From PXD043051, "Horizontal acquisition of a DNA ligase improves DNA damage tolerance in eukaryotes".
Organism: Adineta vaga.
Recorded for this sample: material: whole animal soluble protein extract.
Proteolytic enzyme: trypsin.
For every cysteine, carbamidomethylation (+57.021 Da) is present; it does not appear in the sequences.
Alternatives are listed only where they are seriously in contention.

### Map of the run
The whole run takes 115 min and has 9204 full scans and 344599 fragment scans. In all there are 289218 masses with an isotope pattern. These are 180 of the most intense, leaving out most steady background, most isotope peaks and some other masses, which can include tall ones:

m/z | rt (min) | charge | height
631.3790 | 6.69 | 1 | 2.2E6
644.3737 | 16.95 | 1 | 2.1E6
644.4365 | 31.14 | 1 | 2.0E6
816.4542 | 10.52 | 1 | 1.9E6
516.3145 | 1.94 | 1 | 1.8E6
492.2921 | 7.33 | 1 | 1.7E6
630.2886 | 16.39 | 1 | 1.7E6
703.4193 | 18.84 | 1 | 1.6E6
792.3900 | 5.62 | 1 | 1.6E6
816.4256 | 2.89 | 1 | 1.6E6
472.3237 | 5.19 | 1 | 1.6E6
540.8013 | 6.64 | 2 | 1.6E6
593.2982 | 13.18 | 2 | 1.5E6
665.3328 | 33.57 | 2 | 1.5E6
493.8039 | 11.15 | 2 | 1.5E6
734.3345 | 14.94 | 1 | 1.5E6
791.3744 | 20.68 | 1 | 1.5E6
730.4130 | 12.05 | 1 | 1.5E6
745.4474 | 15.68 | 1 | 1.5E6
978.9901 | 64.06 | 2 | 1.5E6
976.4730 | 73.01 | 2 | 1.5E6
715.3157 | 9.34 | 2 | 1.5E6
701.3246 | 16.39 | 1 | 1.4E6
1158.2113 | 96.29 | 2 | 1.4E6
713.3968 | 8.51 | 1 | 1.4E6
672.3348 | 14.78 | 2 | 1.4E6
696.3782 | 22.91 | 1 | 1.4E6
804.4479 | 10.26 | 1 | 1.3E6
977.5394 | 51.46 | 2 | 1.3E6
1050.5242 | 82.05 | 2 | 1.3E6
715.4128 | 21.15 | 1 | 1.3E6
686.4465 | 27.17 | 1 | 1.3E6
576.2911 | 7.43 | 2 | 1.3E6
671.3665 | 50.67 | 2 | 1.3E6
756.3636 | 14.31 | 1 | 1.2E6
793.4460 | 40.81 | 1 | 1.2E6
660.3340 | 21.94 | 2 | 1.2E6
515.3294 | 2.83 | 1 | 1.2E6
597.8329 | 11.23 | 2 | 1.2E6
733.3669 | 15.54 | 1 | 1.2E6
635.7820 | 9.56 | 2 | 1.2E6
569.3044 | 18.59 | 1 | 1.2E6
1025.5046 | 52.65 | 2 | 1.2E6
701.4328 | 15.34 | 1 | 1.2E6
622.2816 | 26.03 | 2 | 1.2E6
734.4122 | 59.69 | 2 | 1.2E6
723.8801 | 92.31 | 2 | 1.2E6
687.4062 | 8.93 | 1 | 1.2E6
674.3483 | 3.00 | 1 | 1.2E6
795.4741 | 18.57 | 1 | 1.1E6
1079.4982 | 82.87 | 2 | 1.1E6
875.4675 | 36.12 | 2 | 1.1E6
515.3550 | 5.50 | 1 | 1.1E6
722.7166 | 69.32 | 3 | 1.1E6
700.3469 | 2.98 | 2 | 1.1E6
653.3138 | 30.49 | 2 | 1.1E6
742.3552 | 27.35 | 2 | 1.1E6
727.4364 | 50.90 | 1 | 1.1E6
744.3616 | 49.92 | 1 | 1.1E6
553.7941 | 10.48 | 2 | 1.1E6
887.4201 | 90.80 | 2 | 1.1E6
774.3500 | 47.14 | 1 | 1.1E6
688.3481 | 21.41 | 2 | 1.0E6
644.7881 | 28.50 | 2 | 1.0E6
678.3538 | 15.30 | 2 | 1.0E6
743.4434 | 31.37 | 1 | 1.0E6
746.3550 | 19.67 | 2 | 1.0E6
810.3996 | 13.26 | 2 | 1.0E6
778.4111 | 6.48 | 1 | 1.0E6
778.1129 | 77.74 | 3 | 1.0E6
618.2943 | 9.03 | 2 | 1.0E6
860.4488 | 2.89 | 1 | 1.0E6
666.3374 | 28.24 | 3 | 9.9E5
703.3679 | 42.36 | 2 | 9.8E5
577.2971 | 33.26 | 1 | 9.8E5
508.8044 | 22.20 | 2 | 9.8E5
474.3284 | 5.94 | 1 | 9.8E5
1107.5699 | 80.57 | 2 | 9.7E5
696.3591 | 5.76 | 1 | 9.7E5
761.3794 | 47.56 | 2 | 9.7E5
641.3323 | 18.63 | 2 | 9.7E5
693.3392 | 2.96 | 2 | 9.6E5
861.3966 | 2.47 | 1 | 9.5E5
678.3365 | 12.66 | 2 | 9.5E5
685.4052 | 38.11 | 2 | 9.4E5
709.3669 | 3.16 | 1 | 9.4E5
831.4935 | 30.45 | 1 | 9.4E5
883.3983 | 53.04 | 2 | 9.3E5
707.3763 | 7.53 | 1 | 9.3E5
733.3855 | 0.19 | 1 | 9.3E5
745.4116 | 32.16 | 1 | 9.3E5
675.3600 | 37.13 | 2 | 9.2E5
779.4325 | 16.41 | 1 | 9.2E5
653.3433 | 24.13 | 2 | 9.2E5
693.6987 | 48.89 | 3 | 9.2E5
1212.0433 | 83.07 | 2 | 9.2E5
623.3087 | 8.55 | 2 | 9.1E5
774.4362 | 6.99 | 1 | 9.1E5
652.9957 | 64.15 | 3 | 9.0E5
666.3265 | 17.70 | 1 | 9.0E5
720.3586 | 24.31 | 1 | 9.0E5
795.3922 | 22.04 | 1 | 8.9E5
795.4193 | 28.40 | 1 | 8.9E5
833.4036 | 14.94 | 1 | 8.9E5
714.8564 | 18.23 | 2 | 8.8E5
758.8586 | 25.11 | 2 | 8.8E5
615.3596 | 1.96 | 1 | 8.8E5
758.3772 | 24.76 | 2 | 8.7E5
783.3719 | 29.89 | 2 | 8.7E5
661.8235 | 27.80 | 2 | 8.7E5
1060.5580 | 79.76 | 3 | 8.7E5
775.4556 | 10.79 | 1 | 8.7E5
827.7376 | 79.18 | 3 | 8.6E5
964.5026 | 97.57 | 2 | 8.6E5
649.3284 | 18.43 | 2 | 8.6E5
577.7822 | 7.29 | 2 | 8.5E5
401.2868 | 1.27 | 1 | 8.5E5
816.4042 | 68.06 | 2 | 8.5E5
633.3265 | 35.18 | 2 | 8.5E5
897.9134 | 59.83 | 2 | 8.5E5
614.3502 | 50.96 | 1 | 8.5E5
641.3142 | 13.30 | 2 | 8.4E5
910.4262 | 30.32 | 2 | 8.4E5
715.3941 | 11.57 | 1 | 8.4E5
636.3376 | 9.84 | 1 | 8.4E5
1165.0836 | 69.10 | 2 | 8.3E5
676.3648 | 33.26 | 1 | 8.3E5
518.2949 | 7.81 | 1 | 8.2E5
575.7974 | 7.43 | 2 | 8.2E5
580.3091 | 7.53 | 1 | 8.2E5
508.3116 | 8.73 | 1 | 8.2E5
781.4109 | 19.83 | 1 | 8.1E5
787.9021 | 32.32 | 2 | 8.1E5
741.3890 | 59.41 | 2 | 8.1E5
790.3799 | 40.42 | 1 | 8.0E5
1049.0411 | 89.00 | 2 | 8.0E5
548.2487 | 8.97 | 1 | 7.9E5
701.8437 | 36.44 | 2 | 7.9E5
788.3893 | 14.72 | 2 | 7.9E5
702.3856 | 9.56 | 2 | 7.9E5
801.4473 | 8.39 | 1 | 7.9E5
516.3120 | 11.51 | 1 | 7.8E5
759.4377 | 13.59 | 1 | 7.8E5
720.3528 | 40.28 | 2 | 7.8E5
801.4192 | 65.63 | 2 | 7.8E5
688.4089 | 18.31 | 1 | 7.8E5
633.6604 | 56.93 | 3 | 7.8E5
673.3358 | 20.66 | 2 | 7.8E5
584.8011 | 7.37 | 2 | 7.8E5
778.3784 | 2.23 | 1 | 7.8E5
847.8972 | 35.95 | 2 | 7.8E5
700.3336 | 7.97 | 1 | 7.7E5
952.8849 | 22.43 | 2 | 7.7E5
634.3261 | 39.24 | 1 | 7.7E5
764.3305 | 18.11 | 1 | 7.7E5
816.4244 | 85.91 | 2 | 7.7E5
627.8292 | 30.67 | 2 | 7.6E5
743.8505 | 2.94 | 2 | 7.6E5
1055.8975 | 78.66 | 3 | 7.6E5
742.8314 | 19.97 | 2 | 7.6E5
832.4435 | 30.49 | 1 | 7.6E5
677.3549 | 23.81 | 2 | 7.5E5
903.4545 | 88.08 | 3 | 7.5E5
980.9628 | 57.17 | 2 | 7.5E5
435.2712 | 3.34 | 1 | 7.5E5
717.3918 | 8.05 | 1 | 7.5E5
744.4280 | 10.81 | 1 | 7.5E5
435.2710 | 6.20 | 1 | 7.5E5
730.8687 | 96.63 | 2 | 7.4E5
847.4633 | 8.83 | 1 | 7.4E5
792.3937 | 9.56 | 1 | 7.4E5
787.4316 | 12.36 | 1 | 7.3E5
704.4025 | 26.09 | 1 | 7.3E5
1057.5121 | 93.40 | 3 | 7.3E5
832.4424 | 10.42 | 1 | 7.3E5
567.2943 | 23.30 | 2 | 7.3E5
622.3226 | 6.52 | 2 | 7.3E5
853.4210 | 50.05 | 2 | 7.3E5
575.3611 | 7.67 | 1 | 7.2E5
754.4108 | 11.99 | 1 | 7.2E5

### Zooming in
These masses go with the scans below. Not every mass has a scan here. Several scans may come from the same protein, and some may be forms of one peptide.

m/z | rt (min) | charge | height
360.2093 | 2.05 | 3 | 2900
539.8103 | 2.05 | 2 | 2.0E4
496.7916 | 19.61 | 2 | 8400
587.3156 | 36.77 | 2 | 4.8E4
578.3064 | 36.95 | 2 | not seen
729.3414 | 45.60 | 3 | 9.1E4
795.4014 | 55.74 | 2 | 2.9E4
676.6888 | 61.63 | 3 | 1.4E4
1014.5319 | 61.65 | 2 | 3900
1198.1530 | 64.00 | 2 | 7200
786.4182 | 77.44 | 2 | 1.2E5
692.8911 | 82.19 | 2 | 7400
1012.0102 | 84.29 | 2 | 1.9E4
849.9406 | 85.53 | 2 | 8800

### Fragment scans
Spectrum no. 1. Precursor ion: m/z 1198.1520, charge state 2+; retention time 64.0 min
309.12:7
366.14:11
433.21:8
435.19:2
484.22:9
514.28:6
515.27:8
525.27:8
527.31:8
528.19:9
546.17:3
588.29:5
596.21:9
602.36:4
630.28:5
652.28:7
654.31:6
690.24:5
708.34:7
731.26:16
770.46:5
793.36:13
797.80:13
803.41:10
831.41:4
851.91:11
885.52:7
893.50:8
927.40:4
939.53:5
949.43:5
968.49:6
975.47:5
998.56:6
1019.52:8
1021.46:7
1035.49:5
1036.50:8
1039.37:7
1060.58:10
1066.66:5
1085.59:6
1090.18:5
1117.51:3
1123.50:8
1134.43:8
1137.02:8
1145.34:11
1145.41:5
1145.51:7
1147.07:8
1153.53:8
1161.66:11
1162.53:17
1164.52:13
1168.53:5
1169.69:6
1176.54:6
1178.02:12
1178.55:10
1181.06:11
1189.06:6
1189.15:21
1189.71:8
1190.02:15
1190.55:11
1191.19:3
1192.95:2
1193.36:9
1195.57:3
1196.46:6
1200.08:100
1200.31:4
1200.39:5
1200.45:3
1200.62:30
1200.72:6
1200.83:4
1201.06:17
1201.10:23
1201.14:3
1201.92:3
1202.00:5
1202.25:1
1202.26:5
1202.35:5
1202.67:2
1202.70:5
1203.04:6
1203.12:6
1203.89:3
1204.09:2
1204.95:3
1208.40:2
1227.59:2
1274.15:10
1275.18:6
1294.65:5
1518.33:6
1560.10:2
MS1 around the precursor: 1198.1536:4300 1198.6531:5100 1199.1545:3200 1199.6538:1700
Annotation: nothing assigned
Top hit: no reliable match

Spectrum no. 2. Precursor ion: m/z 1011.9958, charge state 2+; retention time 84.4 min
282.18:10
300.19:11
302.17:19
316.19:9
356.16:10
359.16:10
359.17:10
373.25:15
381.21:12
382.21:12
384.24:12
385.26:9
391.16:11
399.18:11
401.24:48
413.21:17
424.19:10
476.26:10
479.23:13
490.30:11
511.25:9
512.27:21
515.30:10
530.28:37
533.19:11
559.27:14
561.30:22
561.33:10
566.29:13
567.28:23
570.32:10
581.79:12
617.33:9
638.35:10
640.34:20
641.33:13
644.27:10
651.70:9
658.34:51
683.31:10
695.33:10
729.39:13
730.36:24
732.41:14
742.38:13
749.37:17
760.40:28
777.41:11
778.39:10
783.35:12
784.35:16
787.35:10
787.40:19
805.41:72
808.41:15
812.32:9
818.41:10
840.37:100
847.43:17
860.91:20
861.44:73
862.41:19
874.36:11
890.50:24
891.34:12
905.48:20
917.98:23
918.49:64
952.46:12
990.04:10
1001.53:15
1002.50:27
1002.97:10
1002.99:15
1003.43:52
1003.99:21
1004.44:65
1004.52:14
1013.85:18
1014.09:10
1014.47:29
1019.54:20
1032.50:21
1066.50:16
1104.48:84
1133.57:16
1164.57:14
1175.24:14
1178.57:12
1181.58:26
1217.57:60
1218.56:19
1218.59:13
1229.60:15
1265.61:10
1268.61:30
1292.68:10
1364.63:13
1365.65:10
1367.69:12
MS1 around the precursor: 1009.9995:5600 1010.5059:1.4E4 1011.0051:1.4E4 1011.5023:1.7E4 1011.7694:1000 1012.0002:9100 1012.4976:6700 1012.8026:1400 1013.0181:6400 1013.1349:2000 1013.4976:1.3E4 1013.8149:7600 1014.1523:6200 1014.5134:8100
Annotation: 381.21: y3; 567.28: y5; 783.35: y7; 840.37: y8; 1003.43: y9; 1104.48: y10; 1217.57: y11; 1364.63: y12; 860.91: y15(2+); 302.17: b3; 401.24: b4; 530.28: b5; 658.34: b6; 805.41: b7; 918.49: b8; 1019.54: b9; 952.46: y17-NH3(2+); 512.27: b5-H2O; 640.34: b6-H2O; 787.40: b7-H2O; 1001.53: b9-H2O; 1002.50: b9-NH3; 1164.57: b10-H2O; 373.25: a4; 777.41: a7; 890.50: a8; 1002.97: prec-NH3(2+); 282.18: internal SIV-H2O; 300.19: internal SIV; 784.35: y7 iso1
Top hit: TSIVEQFITYGTDGESFK at M+1, 0.99
Protein: DNA ligase 3 (XAT740_LOCUS2469, A0A813RVR0, Adineta ricciae)

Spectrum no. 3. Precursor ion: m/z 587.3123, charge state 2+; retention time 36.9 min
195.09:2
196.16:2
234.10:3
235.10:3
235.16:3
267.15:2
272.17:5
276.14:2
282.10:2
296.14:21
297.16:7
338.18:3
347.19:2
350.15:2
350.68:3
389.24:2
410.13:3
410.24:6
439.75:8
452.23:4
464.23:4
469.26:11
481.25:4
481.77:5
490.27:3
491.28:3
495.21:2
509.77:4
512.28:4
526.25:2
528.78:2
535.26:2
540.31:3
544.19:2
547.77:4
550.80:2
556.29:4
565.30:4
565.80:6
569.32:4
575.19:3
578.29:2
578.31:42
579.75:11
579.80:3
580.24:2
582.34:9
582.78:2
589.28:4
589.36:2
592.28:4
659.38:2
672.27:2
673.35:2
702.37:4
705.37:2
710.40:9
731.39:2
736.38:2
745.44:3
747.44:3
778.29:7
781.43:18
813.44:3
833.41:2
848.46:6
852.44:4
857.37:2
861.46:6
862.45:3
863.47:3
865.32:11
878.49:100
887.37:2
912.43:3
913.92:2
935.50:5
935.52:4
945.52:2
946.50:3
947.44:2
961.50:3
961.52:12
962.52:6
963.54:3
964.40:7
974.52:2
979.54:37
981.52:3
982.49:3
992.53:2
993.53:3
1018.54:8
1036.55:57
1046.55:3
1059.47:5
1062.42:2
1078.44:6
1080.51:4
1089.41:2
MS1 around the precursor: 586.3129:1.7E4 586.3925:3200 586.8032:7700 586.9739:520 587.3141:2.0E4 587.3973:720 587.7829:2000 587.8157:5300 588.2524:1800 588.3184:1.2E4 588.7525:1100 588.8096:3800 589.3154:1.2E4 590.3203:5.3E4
Annotation: 469.26: y3; 582.34: y4; 710.40: y5; 781.43: y6; 878.49: y7; 439.75: y7(2+); 979.54: y8; 490.27: y8(2+); 1036.55: y9; 195.09: b2; 296.14: b3; 464.23: b5; 592.28: b6; 705.37: b7; 852.44: b8; 452.23: y3-NH3; 565.30: y4-NH3; 347.19: y5-NH3(2+); 861.46: y7-NH3; 961.52: y8-H2O; 962.52: y8-NH3; 1018.54: y9-H2O; 509.77: y9-H2O(2+); 982.49: b9-NH3; 578.31: prec-H2O(2+); 297.16: internal PAQ; 410.24: internal PAQI
Top hit: HGTPAQIFFR, 0.99
Protein: a variant or close relative of NADP-dependent oxidoreductase domain-containing protein (OXD698_LOCUS534, A0A818GDS6, Adineta steineri)

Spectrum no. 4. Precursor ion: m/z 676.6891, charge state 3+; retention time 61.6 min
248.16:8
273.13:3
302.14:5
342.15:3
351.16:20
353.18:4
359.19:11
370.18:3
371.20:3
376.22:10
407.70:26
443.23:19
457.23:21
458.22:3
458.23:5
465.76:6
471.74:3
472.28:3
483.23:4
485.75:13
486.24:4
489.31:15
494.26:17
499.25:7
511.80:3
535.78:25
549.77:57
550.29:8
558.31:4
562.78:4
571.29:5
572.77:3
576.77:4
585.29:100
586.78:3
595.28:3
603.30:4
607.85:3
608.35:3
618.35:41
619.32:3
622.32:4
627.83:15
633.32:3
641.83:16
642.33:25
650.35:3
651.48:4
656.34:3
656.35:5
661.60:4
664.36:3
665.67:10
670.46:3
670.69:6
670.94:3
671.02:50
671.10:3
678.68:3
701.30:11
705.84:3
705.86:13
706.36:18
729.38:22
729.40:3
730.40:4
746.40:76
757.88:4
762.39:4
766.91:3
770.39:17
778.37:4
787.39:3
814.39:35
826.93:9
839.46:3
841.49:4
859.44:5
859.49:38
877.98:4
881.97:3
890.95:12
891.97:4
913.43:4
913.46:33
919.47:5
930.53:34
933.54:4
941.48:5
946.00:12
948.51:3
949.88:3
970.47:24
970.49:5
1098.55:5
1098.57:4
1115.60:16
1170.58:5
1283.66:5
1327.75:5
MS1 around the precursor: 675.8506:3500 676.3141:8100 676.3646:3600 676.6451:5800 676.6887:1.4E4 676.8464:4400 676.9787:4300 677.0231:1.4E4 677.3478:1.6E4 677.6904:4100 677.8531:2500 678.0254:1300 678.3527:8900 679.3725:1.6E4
Annotation: 248.16: y2; 376.22: y3; 489.31: y4; 618.35: y5; 746.40: y6; 859.49: y7; 930.53: y8; 465.76: y8(2+); 1115.60: y10; 558.31: y10(2+); 607.85: y11(2+); 1327.75: y12; 946.00: y16(2+); 457.23: b3; 701.30: b5; 351.16: b5(2+); 814.39: b6; 407.70: b6(2+); 913.46: b7; 970.47: b8; 485.75: b8(2+); 1098.55: b9; 549.77: b9(2+); 585.29: b10(2+); 641.83: b11(2+); 705.86: b12(2+); 770.39: b13(2+); 826.93: b14(2+); 890.95: b15(2+); 941.48: b16(2+); 359.19: y3-NH3; 472.28: y4-NH3; 729.38: y6-NH3; 841.49: y7-H2O; 1098.57: y10-NH3; 342.15: b5-H2O(2+); 576.77: b10-NH3(2+); 633.32: b11-NH3(2+); 273.13: a2; 670.69: prec-H2O(3+); 671.02: prec-NH3(3+); 499.25: internal QELQ; 608.35: y11(2+) iso1; 642.33: b11(2+) iso1; 706.36: b12(2+) iso1
Top hit: HYREDLVGQALQELQTK, 0.99
Protein: NADP-dependent oxidoreductase domain-containing protein (OXD698_LOCUS534, A0A818GDS6, Adineta steineri)

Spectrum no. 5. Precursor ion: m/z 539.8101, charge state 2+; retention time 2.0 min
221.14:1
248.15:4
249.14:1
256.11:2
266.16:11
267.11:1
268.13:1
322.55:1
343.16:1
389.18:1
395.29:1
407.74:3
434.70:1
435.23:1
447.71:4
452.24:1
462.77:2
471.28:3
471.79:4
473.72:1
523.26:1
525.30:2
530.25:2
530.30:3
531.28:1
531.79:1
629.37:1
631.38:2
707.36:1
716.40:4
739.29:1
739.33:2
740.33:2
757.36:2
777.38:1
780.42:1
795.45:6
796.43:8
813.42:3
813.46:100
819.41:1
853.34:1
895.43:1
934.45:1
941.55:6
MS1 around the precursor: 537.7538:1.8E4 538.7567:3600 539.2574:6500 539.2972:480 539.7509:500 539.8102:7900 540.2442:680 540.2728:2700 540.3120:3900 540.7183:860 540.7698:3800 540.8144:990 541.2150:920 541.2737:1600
Annotation: 530.30: y4; 629.37: y5; 716.40: y6; 813.46: y7; 941.55: y8; 471.28: y8(2+); 266.16: b2; 795.45: y7-H2O; 796.43: y7-NH3; 462.77: y8-NH3(2+); 248.15: b2-H2O; 249.14: b2-NH3; 525.30: internal PSVIQ; 471.79: y8(2+) iso1
Top hit: HKPSVIQNR, 0.99
Protein: NADP-dependent oxidoreductase domain-containing protein (OXD698_LOCUS534, A0A818GDS6, Adineta steineri)

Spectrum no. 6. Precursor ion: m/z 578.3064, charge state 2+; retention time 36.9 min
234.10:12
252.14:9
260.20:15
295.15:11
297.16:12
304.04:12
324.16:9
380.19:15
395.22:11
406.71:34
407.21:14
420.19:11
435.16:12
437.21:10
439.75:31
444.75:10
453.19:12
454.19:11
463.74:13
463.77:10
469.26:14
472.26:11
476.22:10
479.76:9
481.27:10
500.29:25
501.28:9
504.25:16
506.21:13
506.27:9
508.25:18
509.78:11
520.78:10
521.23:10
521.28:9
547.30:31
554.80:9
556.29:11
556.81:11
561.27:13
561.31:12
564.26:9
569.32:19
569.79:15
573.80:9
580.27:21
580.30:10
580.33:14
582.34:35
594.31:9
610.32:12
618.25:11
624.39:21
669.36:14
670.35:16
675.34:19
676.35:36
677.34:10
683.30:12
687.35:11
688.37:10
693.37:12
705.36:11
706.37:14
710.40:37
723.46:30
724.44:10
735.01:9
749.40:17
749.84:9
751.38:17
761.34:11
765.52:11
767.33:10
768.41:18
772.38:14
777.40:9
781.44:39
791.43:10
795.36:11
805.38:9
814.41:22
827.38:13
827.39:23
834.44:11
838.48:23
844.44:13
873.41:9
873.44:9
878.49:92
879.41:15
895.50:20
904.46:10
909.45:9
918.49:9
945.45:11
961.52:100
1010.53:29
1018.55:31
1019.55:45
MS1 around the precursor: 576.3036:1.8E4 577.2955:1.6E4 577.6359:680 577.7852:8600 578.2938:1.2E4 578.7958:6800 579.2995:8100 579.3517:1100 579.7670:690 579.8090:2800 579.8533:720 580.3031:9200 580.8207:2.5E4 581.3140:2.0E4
Compared with scan 3, the neutral mass is about 18.01 Da lighter. Shared peaks include scan 3's y3, y4, y5, y6, y7 and y7(2+). Moved by the same mass, divided by the ion's charge: scan 3's b7 to 687.35, b8 to 834.44, y8 to 961.52, y8(2+) to 481.27, y9 to 1018.55.
Annotation: 469.26: y3; 582.34: y4; 710.40: y5; 781.44: y6; 878.49: y7; 439.75: y7(2+); 961.52: y8; 481.27: y8(2+); 1018.55: y9; 509.78: y9(2+); 687.35: b7; 834.44: b8; 693.37: y5-NH3; 472.26: y8-H2O(2+); 569.79: prec-NH3(2+); 252.14: internal T[Dehydrated]PA; 297.16: internal PAQ; 380.19: internal T[Dehydrated]PAQ
Top hit: HGT[Dehydrated]PAQIFFR, 0.90
Protein: a variant or close relative of NADP-dependent oxidoreductase domain-containing protein (OXD698_LOCUS534, A0A818GDS6, Adineta steineri)

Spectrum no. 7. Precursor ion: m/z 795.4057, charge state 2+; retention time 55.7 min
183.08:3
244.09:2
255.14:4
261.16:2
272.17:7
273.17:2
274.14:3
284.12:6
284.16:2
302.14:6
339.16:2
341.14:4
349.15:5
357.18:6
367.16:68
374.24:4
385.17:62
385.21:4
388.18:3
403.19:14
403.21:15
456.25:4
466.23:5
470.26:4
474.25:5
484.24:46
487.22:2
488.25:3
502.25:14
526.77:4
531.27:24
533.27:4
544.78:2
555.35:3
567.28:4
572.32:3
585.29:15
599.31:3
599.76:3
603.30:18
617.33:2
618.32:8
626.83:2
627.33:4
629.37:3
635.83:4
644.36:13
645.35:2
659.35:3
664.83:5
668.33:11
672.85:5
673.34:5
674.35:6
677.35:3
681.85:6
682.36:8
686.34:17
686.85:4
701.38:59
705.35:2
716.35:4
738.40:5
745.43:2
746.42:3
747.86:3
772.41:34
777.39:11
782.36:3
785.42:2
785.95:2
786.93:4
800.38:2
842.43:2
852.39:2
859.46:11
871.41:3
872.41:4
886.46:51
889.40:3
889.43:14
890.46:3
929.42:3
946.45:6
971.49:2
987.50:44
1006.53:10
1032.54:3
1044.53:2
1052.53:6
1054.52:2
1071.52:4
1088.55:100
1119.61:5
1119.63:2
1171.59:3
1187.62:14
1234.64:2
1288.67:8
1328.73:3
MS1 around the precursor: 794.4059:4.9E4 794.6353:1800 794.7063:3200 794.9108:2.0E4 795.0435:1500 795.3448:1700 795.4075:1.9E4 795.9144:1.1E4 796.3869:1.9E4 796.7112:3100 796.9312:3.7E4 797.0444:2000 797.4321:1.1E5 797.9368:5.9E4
Annotation: 272.17: y2; 403.21: y3; 531.27: y4; 644.36: y5; 701.38: y6; 772.41: y7; 886.46: y8; 987.50: y9; 1088.55: y10; 544.78: y10(2+); 1187.62: y11; 1288.67: y12; 302.14: b3; 403.19: b4; 502.25: b5; 603.30: b6; 889.43: b9; 946.45: b10; 255.14: y2-NH3; 627.33: y5-NH3; 1071.52: y10-NH3; 635.83: y12-H2O(2+); 686.85: y13-NH3(2+); 183.08: b2-H2O; 284.12: b3-H2O; 385.17: b4-H2O; 484.24: b5-H2O; 585.29: b6-H2O; 686.34: b7-H2O; 800.38: b8-H2O; 871.41: b9-H2O; 872.41: b9-NH3; 929.42: b10-NH3; 274.14: a3; 474.25: a5; 388.18: internal TTNA
Top hit: [Acetyl]-SATTVTTNAGIQMPR, 0.99
Protein: NADP-dependent oxidoreductase domain-containing protein (OXD698_LOCUS534, A0A818GDS6, Adineta steineri)

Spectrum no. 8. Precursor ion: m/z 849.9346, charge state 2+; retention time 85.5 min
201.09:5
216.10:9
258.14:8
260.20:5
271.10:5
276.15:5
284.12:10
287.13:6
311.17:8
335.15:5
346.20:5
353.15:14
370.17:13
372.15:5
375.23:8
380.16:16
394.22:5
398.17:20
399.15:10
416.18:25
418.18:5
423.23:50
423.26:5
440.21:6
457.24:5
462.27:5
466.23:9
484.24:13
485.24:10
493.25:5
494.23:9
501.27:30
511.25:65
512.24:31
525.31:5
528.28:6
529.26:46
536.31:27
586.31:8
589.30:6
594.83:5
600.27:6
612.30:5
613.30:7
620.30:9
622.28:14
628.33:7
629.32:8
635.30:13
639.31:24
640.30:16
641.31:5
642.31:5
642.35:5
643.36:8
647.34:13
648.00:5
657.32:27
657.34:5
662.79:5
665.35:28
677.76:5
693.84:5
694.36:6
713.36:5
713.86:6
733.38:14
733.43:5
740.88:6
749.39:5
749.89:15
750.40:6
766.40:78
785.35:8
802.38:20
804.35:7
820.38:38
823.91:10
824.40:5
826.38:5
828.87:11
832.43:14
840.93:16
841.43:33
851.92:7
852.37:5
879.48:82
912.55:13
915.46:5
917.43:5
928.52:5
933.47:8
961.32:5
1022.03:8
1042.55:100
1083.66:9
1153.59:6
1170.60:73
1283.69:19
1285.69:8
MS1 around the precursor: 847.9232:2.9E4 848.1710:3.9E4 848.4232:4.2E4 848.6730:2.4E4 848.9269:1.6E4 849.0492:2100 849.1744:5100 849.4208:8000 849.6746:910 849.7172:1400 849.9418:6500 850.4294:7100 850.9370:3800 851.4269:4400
Annotation: 276.15: y2; 423.23: y3; 536.31: y4; 665.35: y5; 766.40: y6; 879.48: y7; 1042.55: y8; 1170.60: y9; 1283.69: y10; 642.35: y10(2+); 749.89: y12(2+); 201.09: b2; 416.18: b4; 529.26: b5; 657.32: b6; 820.38: b7; 933.47: b8; 258.14: y2-H2O; 647.34: y5-H2O; 1153.59: y9-NH3; 740.88: y12-H2O(2+); 284.12: b3-H2O; 398.17: b4-H2O; 399.15: b4-NH3; 511.25: b5-H2O; 512.24: b5-NH3; 639.31: b6-H2O; 640.30: b6-NH3; 802.38: b7-H2O; 915.46: b8-H2O; 501.27: a5; 629.32: a6; 840.93: prec-H2O(2+); 841.43: prec-NH3(2+); 216.10: internal TN; 287.13: internal ATN; 457.24: internal TNLQ
Top hit: EATNLQYLTELFEK, 0.99
Protein: DNA ligase 3 (XAT740_LOCUS2469, A0A813RVR0, Adineta ricciae)

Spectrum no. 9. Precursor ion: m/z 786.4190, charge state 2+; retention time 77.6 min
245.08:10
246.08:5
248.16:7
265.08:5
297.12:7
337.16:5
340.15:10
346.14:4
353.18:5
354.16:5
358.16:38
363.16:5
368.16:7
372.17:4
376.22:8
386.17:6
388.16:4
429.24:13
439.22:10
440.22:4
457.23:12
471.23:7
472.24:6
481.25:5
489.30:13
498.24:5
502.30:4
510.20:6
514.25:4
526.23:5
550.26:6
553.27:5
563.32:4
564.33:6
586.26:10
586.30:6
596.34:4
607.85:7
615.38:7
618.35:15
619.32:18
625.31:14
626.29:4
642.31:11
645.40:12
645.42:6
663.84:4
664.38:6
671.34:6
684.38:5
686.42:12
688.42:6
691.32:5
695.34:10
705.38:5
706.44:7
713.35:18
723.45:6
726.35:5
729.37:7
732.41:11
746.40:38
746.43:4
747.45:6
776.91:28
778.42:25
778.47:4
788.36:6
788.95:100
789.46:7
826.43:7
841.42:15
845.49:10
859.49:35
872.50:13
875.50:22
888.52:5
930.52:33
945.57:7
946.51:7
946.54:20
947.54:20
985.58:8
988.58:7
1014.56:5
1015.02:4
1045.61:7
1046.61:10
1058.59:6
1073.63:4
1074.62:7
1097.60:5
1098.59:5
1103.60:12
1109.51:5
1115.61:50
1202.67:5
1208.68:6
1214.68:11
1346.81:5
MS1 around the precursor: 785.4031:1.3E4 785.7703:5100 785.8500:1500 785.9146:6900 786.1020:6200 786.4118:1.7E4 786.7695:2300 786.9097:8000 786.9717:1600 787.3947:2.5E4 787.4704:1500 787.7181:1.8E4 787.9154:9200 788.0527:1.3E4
Relative to scan 4, this peptide measures about 456.22 Da lighter. Shared peaks include that scan's y2, y3, y4, y5, y6, y7, y8 and y10. Shifted by that mass: that scan's b5 to 245.08 (b2 here), b6 to 358.16 (b3 here), b7 to 457.23 (b4 here), b8 to 514.25 (b5 here).
Annotation: 248.16: y2; 376.22: y3; 489.30: y4; 618.35: y5; 746.40: y6; 859.49: y7; 930.52: y8; 1058.59: y9; 1115.61: y10; 1214.68: y11; 664.38: y12(2+); 245.08: b2; 358.16: b3; 457.23: b4; 514.25: b5; 642.31: b6; 713.35: b7; 826.43: b8; 729.37: y6-NH3; 1097.60: y10-H2O; 1098.59: y10-NH3; 340.15: b3-H2O; 439.22: b4-H2O; 695.34: b7-H2O; 429.24: a4; 472.24: internal ELQT
Top hit: EDLVGQALQELQTK, 0.99
Protein: NADP-dependent oxidoreductase domain-containing protein (OXD698_LOCUS534, A0A818GDS6, Adineta steineri)

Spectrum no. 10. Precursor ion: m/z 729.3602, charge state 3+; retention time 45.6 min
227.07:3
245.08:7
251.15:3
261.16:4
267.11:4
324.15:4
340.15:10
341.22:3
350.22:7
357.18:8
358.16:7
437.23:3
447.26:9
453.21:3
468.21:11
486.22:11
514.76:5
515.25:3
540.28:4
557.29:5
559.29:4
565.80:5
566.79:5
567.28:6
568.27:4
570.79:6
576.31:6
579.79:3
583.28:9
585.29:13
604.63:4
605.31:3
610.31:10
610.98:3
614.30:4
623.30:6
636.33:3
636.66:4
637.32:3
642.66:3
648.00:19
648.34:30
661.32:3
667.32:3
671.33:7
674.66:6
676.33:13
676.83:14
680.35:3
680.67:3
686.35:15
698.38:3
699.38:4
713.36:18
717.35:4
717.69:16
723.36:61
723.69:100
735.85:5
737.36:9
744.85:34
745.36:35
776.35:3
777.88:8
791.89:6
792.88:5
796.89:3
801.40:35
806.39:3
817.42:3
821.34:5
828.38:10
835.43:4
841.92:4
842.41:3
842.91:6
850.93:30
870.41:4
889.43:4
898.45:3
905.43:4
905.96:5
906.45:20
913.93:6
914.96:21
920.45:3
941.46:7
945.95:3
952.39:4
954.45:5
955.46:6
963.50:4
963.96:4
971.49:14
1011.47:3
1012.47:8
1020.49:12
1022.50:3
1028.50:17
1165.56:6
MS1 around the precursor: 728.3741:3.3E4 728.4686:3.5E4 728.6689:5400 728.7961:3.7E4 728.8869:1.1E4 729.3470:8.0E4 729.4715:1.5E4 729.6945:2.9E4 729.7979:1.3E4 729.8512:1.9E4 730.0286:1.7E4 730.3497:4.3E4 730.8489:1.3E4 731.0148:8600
Annotation: 261.16: y2; 447.26: y4; 576.31: y5; 713.36: y6; 828.38: y7; 941.46: y8; 1028.50: y9; 514.76: y9(2+); 1165.56: y10; 583.28: y10(2+); 676.33: y11(2+); 744.85: y12(2+); 801.40: y13(2+); 850.93: y14(2+); 914.96: y15(2+); 610.31: y15(3+); 971.49: y16(2+); 648.00: y16(3+); 686.35: y17(3+); 245.08: b2; 358.16: b3; 486.22: b4; 585.29: b5; 698.38: b6; 835.43: b7; 579.79: b9(2+); 623.30: b10(2+); 737.36: b12(2+); 870.41: b14(2+); 913.93: b15(2+); 1020.49: b17(2+); 1011.47: y9-NH3; 667.32: y11-H2O(2+); 735.85: y12-H2O(2+); 792.88: y13-NH3(2+); 841.92: y14-H2O(2+); 842.41: y14-NH3(2+); 905.96: y15-H2O(2+); 906.45: y15-NH3(2+); 227.07: b2-H2O; 340.15: b3-H2O; 468.21: b4-H2O; 567.28: b5-H2O; 568.27: b5-NH3; 817.42: b7-H2O; 570.79: b9-H2O(2+); 614.30: b10-H2O(2+); 671.33: b11-NH3(2+); 796.89: b13-H2O(2+); 905.43: b15-NH3(2+); 954.45: b16-H2O(2+); 557.29: a5; 723.36: prec-H2O(3+); 723.69: prec-NH3(3+); 251.15: internal LH; 267.11: internal HE; 324.15: internal HW; 341.22: internal IQV; 350.22: internal VLH; 357.18: internal DIQ; 437.23: internal LHW; 648.34: y16(3+) iso1; 676.83: y11(2+) iso1; 745.36: y12(2+) iso1; 842.91: y14-NH3(2+) iso1
Top hit: EDIQVLHWHSLDHESVNK, 0.99
Protein: a variant or close relative of NADP-dependent oxidoreductase domain-containing protein (OXD698_LOCUS534, A0A818GDS6, Adineta steineri)

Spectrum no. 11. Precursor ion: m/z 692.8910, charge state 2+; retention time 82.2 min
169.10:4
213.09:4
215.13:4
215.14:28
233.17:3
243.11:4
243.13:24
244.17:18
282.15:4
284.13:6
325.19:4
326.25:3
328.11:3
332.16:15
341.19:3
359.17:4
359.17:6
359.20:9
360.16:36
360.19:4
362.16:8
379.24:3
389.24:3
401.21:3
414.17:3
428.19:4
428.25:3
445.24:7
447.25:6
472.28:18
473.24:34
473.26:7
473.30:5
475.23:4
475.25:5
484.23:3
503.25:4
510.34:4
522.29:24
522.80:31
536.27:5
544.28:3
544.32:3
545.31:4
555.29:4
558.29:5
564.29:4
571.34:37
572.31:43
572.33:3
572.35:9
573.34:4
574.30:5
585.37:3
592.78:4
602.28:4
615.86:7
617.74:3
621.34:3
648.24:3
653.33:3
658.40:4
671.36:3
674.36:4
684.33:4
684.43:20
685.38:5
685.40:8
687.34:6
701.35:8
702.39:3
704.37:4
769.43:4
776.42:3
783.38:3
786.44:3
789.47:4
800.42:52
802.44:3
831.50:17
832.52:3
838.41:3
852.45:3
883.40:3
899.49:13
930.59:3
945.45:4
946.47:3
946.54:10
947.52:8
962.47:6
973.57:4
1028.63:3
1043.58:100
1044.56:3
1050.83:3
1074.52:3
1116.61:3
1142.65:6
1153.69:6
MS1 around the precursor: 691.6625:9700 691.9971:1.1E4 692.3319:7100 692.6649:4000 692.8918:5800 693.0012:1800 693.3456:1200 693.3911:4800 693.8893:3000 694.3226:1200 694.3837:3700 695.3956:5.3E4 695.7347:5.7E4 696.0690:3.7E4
Annotation: 244.17: y2; 359.20: y3; 472.28: y4; 571.34: y5; 684.43: y6; 831.50: y7; 946.54: y8; 1043.58: y9; 522.29: y9(2+); 1142.65: y10; 243.13: b2; 701.35: b6; 341.19: y3-H2O; 536.27: b5-H2O; 215.14: a2; 326.25: internal IVI; 360.16: internal PDF; 473.24: internal PDFI; 572.31: internal PDFIV; 685.40: internal PDFIVI; 522.80: y9(2+) iso1
Top hit: ELVPDFIVIDPK, 0.99
Protein: DNA ligase 3 (XAT740_LOCUS2469, A0A813RVR0, Adineta ricciae)

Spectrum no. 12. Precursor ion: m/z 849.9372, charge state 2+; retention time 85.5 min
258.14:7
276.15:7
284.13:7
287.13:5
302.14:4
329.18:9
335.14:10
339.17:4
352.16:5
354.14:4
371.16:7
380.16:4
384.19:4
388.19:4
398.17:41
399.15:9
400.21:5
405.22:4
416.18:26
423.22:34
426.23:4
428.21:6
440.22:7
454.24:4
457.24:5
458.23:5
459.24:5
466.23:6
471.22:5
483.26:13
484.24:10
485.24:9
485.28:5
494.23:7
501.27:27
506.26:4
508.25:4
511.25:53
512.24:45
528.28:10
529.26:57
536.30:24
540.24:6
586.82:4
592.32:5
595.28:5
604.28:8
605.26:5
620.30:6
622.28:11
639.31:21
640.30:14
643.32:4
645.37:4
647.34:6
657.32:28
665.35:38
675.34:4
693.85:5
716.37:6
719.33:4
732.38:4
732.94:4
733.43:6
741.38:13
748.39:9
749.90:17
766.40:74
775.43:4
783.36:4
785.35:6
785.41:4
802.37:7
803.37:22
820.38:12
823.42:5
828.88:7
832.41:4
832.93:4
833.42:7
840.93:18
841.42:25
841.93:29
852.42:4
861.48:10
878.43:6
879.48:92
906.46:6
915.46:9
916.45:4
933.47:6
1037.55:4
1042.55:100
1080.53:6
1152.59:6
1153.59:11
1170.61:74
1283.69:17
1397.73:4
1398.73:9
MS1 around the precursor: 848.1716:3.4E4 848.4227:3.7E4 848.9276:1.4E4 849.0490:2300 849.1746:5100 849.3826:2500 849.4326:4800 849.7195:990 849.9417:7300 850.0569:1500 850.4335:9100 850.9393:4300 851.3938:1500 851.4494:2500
The same precursor as scan 8 and at about the same time. The peaks in common include that scan's y4, y5, y6, y7, y8, y9, y10 and y12(2+).
Annotation: 276.15: y2; 423.22: y3; 536.30: y4; 665.35: y5; 766.40: y6; 879.48: y7; 1042.55: y8; 1170.61: y9; 1283.69: y10; 1397.73: y11; 749.90: y12(2+); 785.41: y13(2+); 302.14: b3; 416.18: b4; 529.26: b5; 657.32: b6; 820.38: b7; 933.47: b8; 258.14: y2-H2O; 405.22: y3-H2O; 647.34: y5-H2O; 748.39: y6-H2O; 861.48: y7-H2O; 1152.59: y9-H2O; 1153.59: y9-NH3; 741.38: y12-NH3(2+); 284.13: b3-H2O; 398.17: b4-H2O; 399.15: b4-NH3; 511.25: b5-H2O; 512.24: b5-NH3; 639.31: b6-H2O; 640.30: b6-NH3; 802.37: b7-H2O; 915.46: b8-H2O; 916.45: b8-NH3; 388.19: a4; 501.27: a5; 840.93: prec-H2O(2+); 841.42: prec-NH3(2+); 287.13: internal ATN; 329.18: internal TNL; 457.24: internal TNLQ; 506.26: internal QYLT; 841.93: prec-NH3(2+) iso1
Top hit: EATNLQYLTELFEK, 0.99
Protein: DNA ligase 3 (XAT740_LOCUS2469, A0A813RVR0, Adineta ricciae)

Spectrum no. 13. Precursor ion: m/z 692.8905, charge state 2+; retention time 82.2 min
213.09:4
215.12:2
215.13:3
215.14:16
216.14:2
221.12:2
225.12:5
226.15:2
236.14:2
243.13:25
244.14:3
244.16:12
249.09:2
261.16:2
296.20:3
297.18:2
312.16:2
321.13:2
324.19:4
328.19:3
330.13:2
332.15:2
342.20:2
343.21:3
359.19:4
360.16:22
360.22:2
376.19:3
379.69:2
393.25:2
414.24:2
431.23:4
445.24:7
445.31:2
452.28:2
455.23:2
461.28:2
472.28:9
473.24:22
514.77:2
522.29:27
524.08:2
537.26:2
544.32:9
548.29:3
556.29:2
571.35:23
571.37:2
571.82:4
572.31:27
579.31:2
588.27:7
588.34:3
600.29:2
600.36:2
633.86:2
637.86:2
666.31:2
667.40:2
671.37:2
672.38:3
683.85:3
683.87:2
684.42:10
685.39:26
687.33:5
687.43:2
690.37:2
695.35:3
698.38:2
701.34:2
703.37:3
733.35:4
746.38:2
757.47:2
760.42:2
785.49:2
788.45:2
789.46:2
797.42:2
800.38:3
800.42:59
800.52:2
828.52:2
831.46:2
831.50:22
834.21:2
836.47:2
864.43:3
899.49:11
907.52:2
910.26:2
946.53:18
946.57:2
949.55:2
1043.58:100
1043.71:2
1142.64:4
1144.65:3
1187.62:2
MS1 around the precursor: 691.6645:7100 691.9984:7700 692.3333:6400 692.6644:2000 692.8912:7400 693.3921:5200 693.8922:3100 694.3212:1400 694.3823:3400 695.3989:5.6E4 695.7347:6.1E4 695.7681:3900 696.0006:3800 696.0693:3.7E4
Same precursor as scan 11 and at about the same time. Shared peaks include that scan's y4, y5, y6, y7, y8, y9, y9(2+) and y10.
Annotation: 244.16: y2; 359.19: y3; 472.28: y4; 571.35: y5; 684.42: y6; 831.50: y7; 946.53: y8; 1043.58: y9; 522.29: y9(2+); 1142.64: y10; 571.82: y10(2+); 243.13: b2; 342.20: b3; 701.34: b6; 226.15: y2-H2O; 667.40: y6-NH3; 225.12: b2-H2O; 324.19: b3-H2O; 215.14: a2; 683.87: prec-H2O(2+); 261.16: internal FI; 312.16: internal VPD; 328.19: internal VID; 360.16: internal PDF; 473.24: internal PDFI; 572.31: internal PDFIV; 685.39: internal PDFIVI
Top hit: ELVPDFIVIDPK, 0.99
Protein: DNA ligase 3 (XAT740_LOCUS2469, A0A813RVR0, Adineta ricciae)

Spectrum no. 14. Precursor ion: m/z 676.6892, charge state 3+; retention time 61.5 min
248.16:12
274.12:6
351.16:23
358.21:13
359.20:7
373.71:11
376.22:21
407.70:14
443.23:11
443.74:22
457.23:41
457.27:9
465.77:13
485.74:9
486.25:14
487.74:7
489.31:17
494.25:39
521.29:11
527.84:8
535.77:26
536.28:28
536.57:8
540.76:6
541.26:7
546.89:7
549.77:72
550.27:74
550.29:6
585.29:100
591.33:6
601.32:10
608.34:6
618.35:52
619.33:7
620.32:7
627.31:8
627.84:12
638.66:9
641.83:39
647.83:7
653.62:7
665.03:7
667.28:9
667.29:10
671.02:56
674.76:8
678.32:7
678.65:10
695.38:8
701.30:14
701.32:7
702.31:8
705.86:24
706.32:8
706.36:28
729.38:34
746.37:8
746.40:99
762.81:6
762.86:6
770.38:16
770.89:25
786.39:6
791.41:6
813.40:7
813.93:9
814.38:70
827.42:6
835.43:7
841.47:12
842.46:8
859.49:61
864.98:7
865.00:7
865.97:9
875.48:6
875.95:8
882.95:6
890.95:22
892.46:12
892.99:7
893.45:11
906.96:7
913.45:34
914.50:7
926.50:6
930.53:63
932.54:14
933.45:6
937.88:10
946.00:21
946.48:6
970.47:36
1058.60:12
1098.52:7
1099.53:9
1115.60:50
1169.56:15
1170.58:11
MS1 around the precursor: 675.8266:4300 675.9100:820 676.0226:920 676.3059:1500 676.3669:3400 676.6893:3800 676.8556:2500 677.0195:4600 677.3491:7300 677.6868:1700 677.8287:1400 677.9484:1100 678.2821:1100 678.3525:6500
The same precursor as scan 4 and at about the same time. Recurring here: that scan's y4, y5, y6, y7, y8, y8(2+), y10 and y16(2+).
Annotation: 248.16: y2; 376.22: y3; 489.31: y4; 618.35: y5; 746.40: y6; 373.71: y6(2+); 859.49: y7; 930.53: y8; 465.77: y8(2+); 1058.60: y9; 1115.60: y10; 946.00: y16(2+); 457.23: b3; 701.30: b5; 351.16: b5(2+); 814.38: b6; 407.70: b6(2+); 913.45: b7; 970.47: b8; 485.74: b8(2+); 1098.52: b9; 549.77: b9(2+); 1169.56: b10; 585.29: b10(2+); 641.83: b11(2+); 705.86: b12(2+); 770.38: b13(2+); 890.95: b15(2+); 358.21: y3-H2O; 359.20: y3-NH3; 601.32: y5-NH3; 729.38: y6-NH3; 841.47: y7-H2O; 842.46: y7-NH3; 521.29: y9-NH3(2+); 540.76: b9-H2O(2+); 541.26: b9-NH3(2+); 786.39: a6; 671.02: prec-NH3(3+); 550.27: b9(2+) iso1; 706.36: b12(2+) iso1; 1099.53: b9 iso1
Top hit: HYREDLVGQALQELQTK, 0.99
Protein: NADP-dependent oxidoreductase domain-containing protein (OXD698_LOCUS534, A0A818GDS6, Adineta steineri)

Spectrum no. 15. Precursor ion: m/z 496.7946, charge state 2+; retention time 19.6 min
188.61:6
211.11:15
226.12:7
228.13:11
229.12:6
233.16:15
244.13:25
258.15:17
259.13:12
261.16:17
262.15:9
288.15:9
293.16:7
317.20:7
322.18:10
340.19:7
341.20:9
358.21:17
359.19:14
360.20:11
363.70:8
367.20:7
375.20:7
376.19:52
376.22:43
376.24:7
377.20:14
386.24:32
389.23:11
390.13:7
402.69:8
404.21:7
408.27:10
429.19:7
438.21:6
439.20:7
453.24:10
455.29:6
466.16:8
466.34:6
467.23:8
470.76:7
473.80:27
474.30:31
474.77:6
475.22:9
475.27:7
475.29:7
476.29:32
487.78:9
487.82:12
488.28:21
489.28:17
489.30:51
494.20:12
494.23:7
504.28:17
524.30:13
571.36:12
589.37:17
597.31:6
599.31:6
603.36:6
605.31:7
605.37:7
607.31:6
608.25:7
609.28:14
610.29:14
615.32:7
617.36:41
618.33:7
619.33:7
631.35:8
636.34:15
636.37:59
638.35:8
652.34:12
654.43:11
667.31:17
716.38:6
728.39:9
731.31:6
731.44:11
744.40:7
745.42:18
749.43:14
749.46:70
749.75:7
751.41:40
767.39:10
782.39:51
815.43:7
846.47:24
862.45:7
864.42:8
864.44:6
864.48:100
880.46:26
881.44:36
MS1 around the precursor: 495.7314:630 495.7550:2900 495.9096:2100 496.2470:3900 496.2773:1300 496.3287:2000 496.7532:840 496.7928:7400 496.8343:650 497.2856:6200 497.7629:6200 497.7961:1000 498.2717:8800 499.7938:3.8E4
Annotation: 376.22: y3; 489.30: y4; 636.37: y5; 749.46: y6; 864.48: y7; 244.13: b2; 504.28: b4; 617.36: b5; 745.42: b6; 846.47: b7; 358.21: y3-H2O; 359.19: y3-NH3; 731.44: y6-H2O; 226.12: b2-H2O; 340.19: b3-NH3; 728.39: b6-NH3; 476.29: a4; 589.37: a5; 488.28: prec-NH3(2+); 376.19: internal DLF
Top hit: KDLFIQTK, 0.99
Protein: NADP-dependent oxidoreductase domain-containing protein (OXD698_LOCUS534, A0A818GDS6, Adineta steineri)

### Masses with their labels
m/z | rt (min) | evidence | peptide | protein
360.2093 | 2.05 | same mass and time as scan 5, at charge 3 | HKPSVIQNR | NADP-dependent oxidoreductase domain-containing protein (A0A818GDS6)
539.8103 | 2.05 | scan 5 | HKPSVIQNR | NADP-dependent oxidoreductase domain-containing protein (A0A818GDS6)
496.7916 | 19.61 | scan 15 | KDLFIQTK | NADP-dependent oxidoreductase domain-containing protein (A0A818GDS6)
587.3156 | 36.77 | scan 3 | HGTPAQIFFR | a variant or close relative of NADP-dependent oxidoreductase domain-containing protein (A0A818GDS6)
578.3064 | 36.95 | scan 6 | HGT[Dehydrated]PAQIFFR | a variant or close relative of NADP-dependent oxidoreductase domain-containing protein (A0A818GDS6)
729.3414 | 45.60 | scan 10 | EDIQVLHWHSLDHESVNK | a variant or close relative of NADP-dependent oxidoreductase domain-containing protein (A0A818GDS6)
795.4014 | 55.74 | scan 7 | [Acetyl]-SATTVTTNAGIQMPR | NADP-dependent oxidoreductase domain-containing protein (A0A818GDS6)
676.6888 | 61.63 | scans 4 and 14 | HYREDLVGQALQELQTK | NADP-dependent oxidoreductase domain-containing protein (A0A818GDS6)
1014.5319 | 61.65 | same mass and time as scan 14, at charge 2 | HYREDLVGQALQELQTK | NADP-dependent oxidoreductase domain-containing protein (A0A818GDS6)
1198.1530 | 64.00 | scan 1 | unassigned | -
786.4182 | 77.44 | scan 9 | EDLVGQALQELQTK | NADP-dependent oxidoreductase domain-containing protein (A0A818GDS6)
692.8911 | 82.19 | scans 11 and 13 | ELVPDFIVIDPK | DNA ligase 3 (A0A813RVR0)
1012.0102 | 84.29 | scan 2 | TSIVEQFITYGTDGESFK at M+1 | DNA ligase 3 (A0A813RVR0)
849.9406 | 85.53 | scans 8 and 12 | EATNLQYLTELFEK | DNA ligase 3 (A0A813RVR0)

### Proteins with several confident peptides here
- Scans 2, 8, 11, 12 and 13: 3 peptides of DNA ligase 3 (XAT740_LOCUS2469, A0A813RVR0, Adineta ricciae). These scans cover residues 521-538, 1010-1021 and 1062-1075 of its 1245 residues.
- Scans 3, 4, 5, 6, 7, 9, 10, 14 and 15: 7 peptides of NADP-dependent oxidoreductase domain-containing protein (OXD698_LOCUS534, A0A818GDS6, Adineta steineri) or of its close relatives.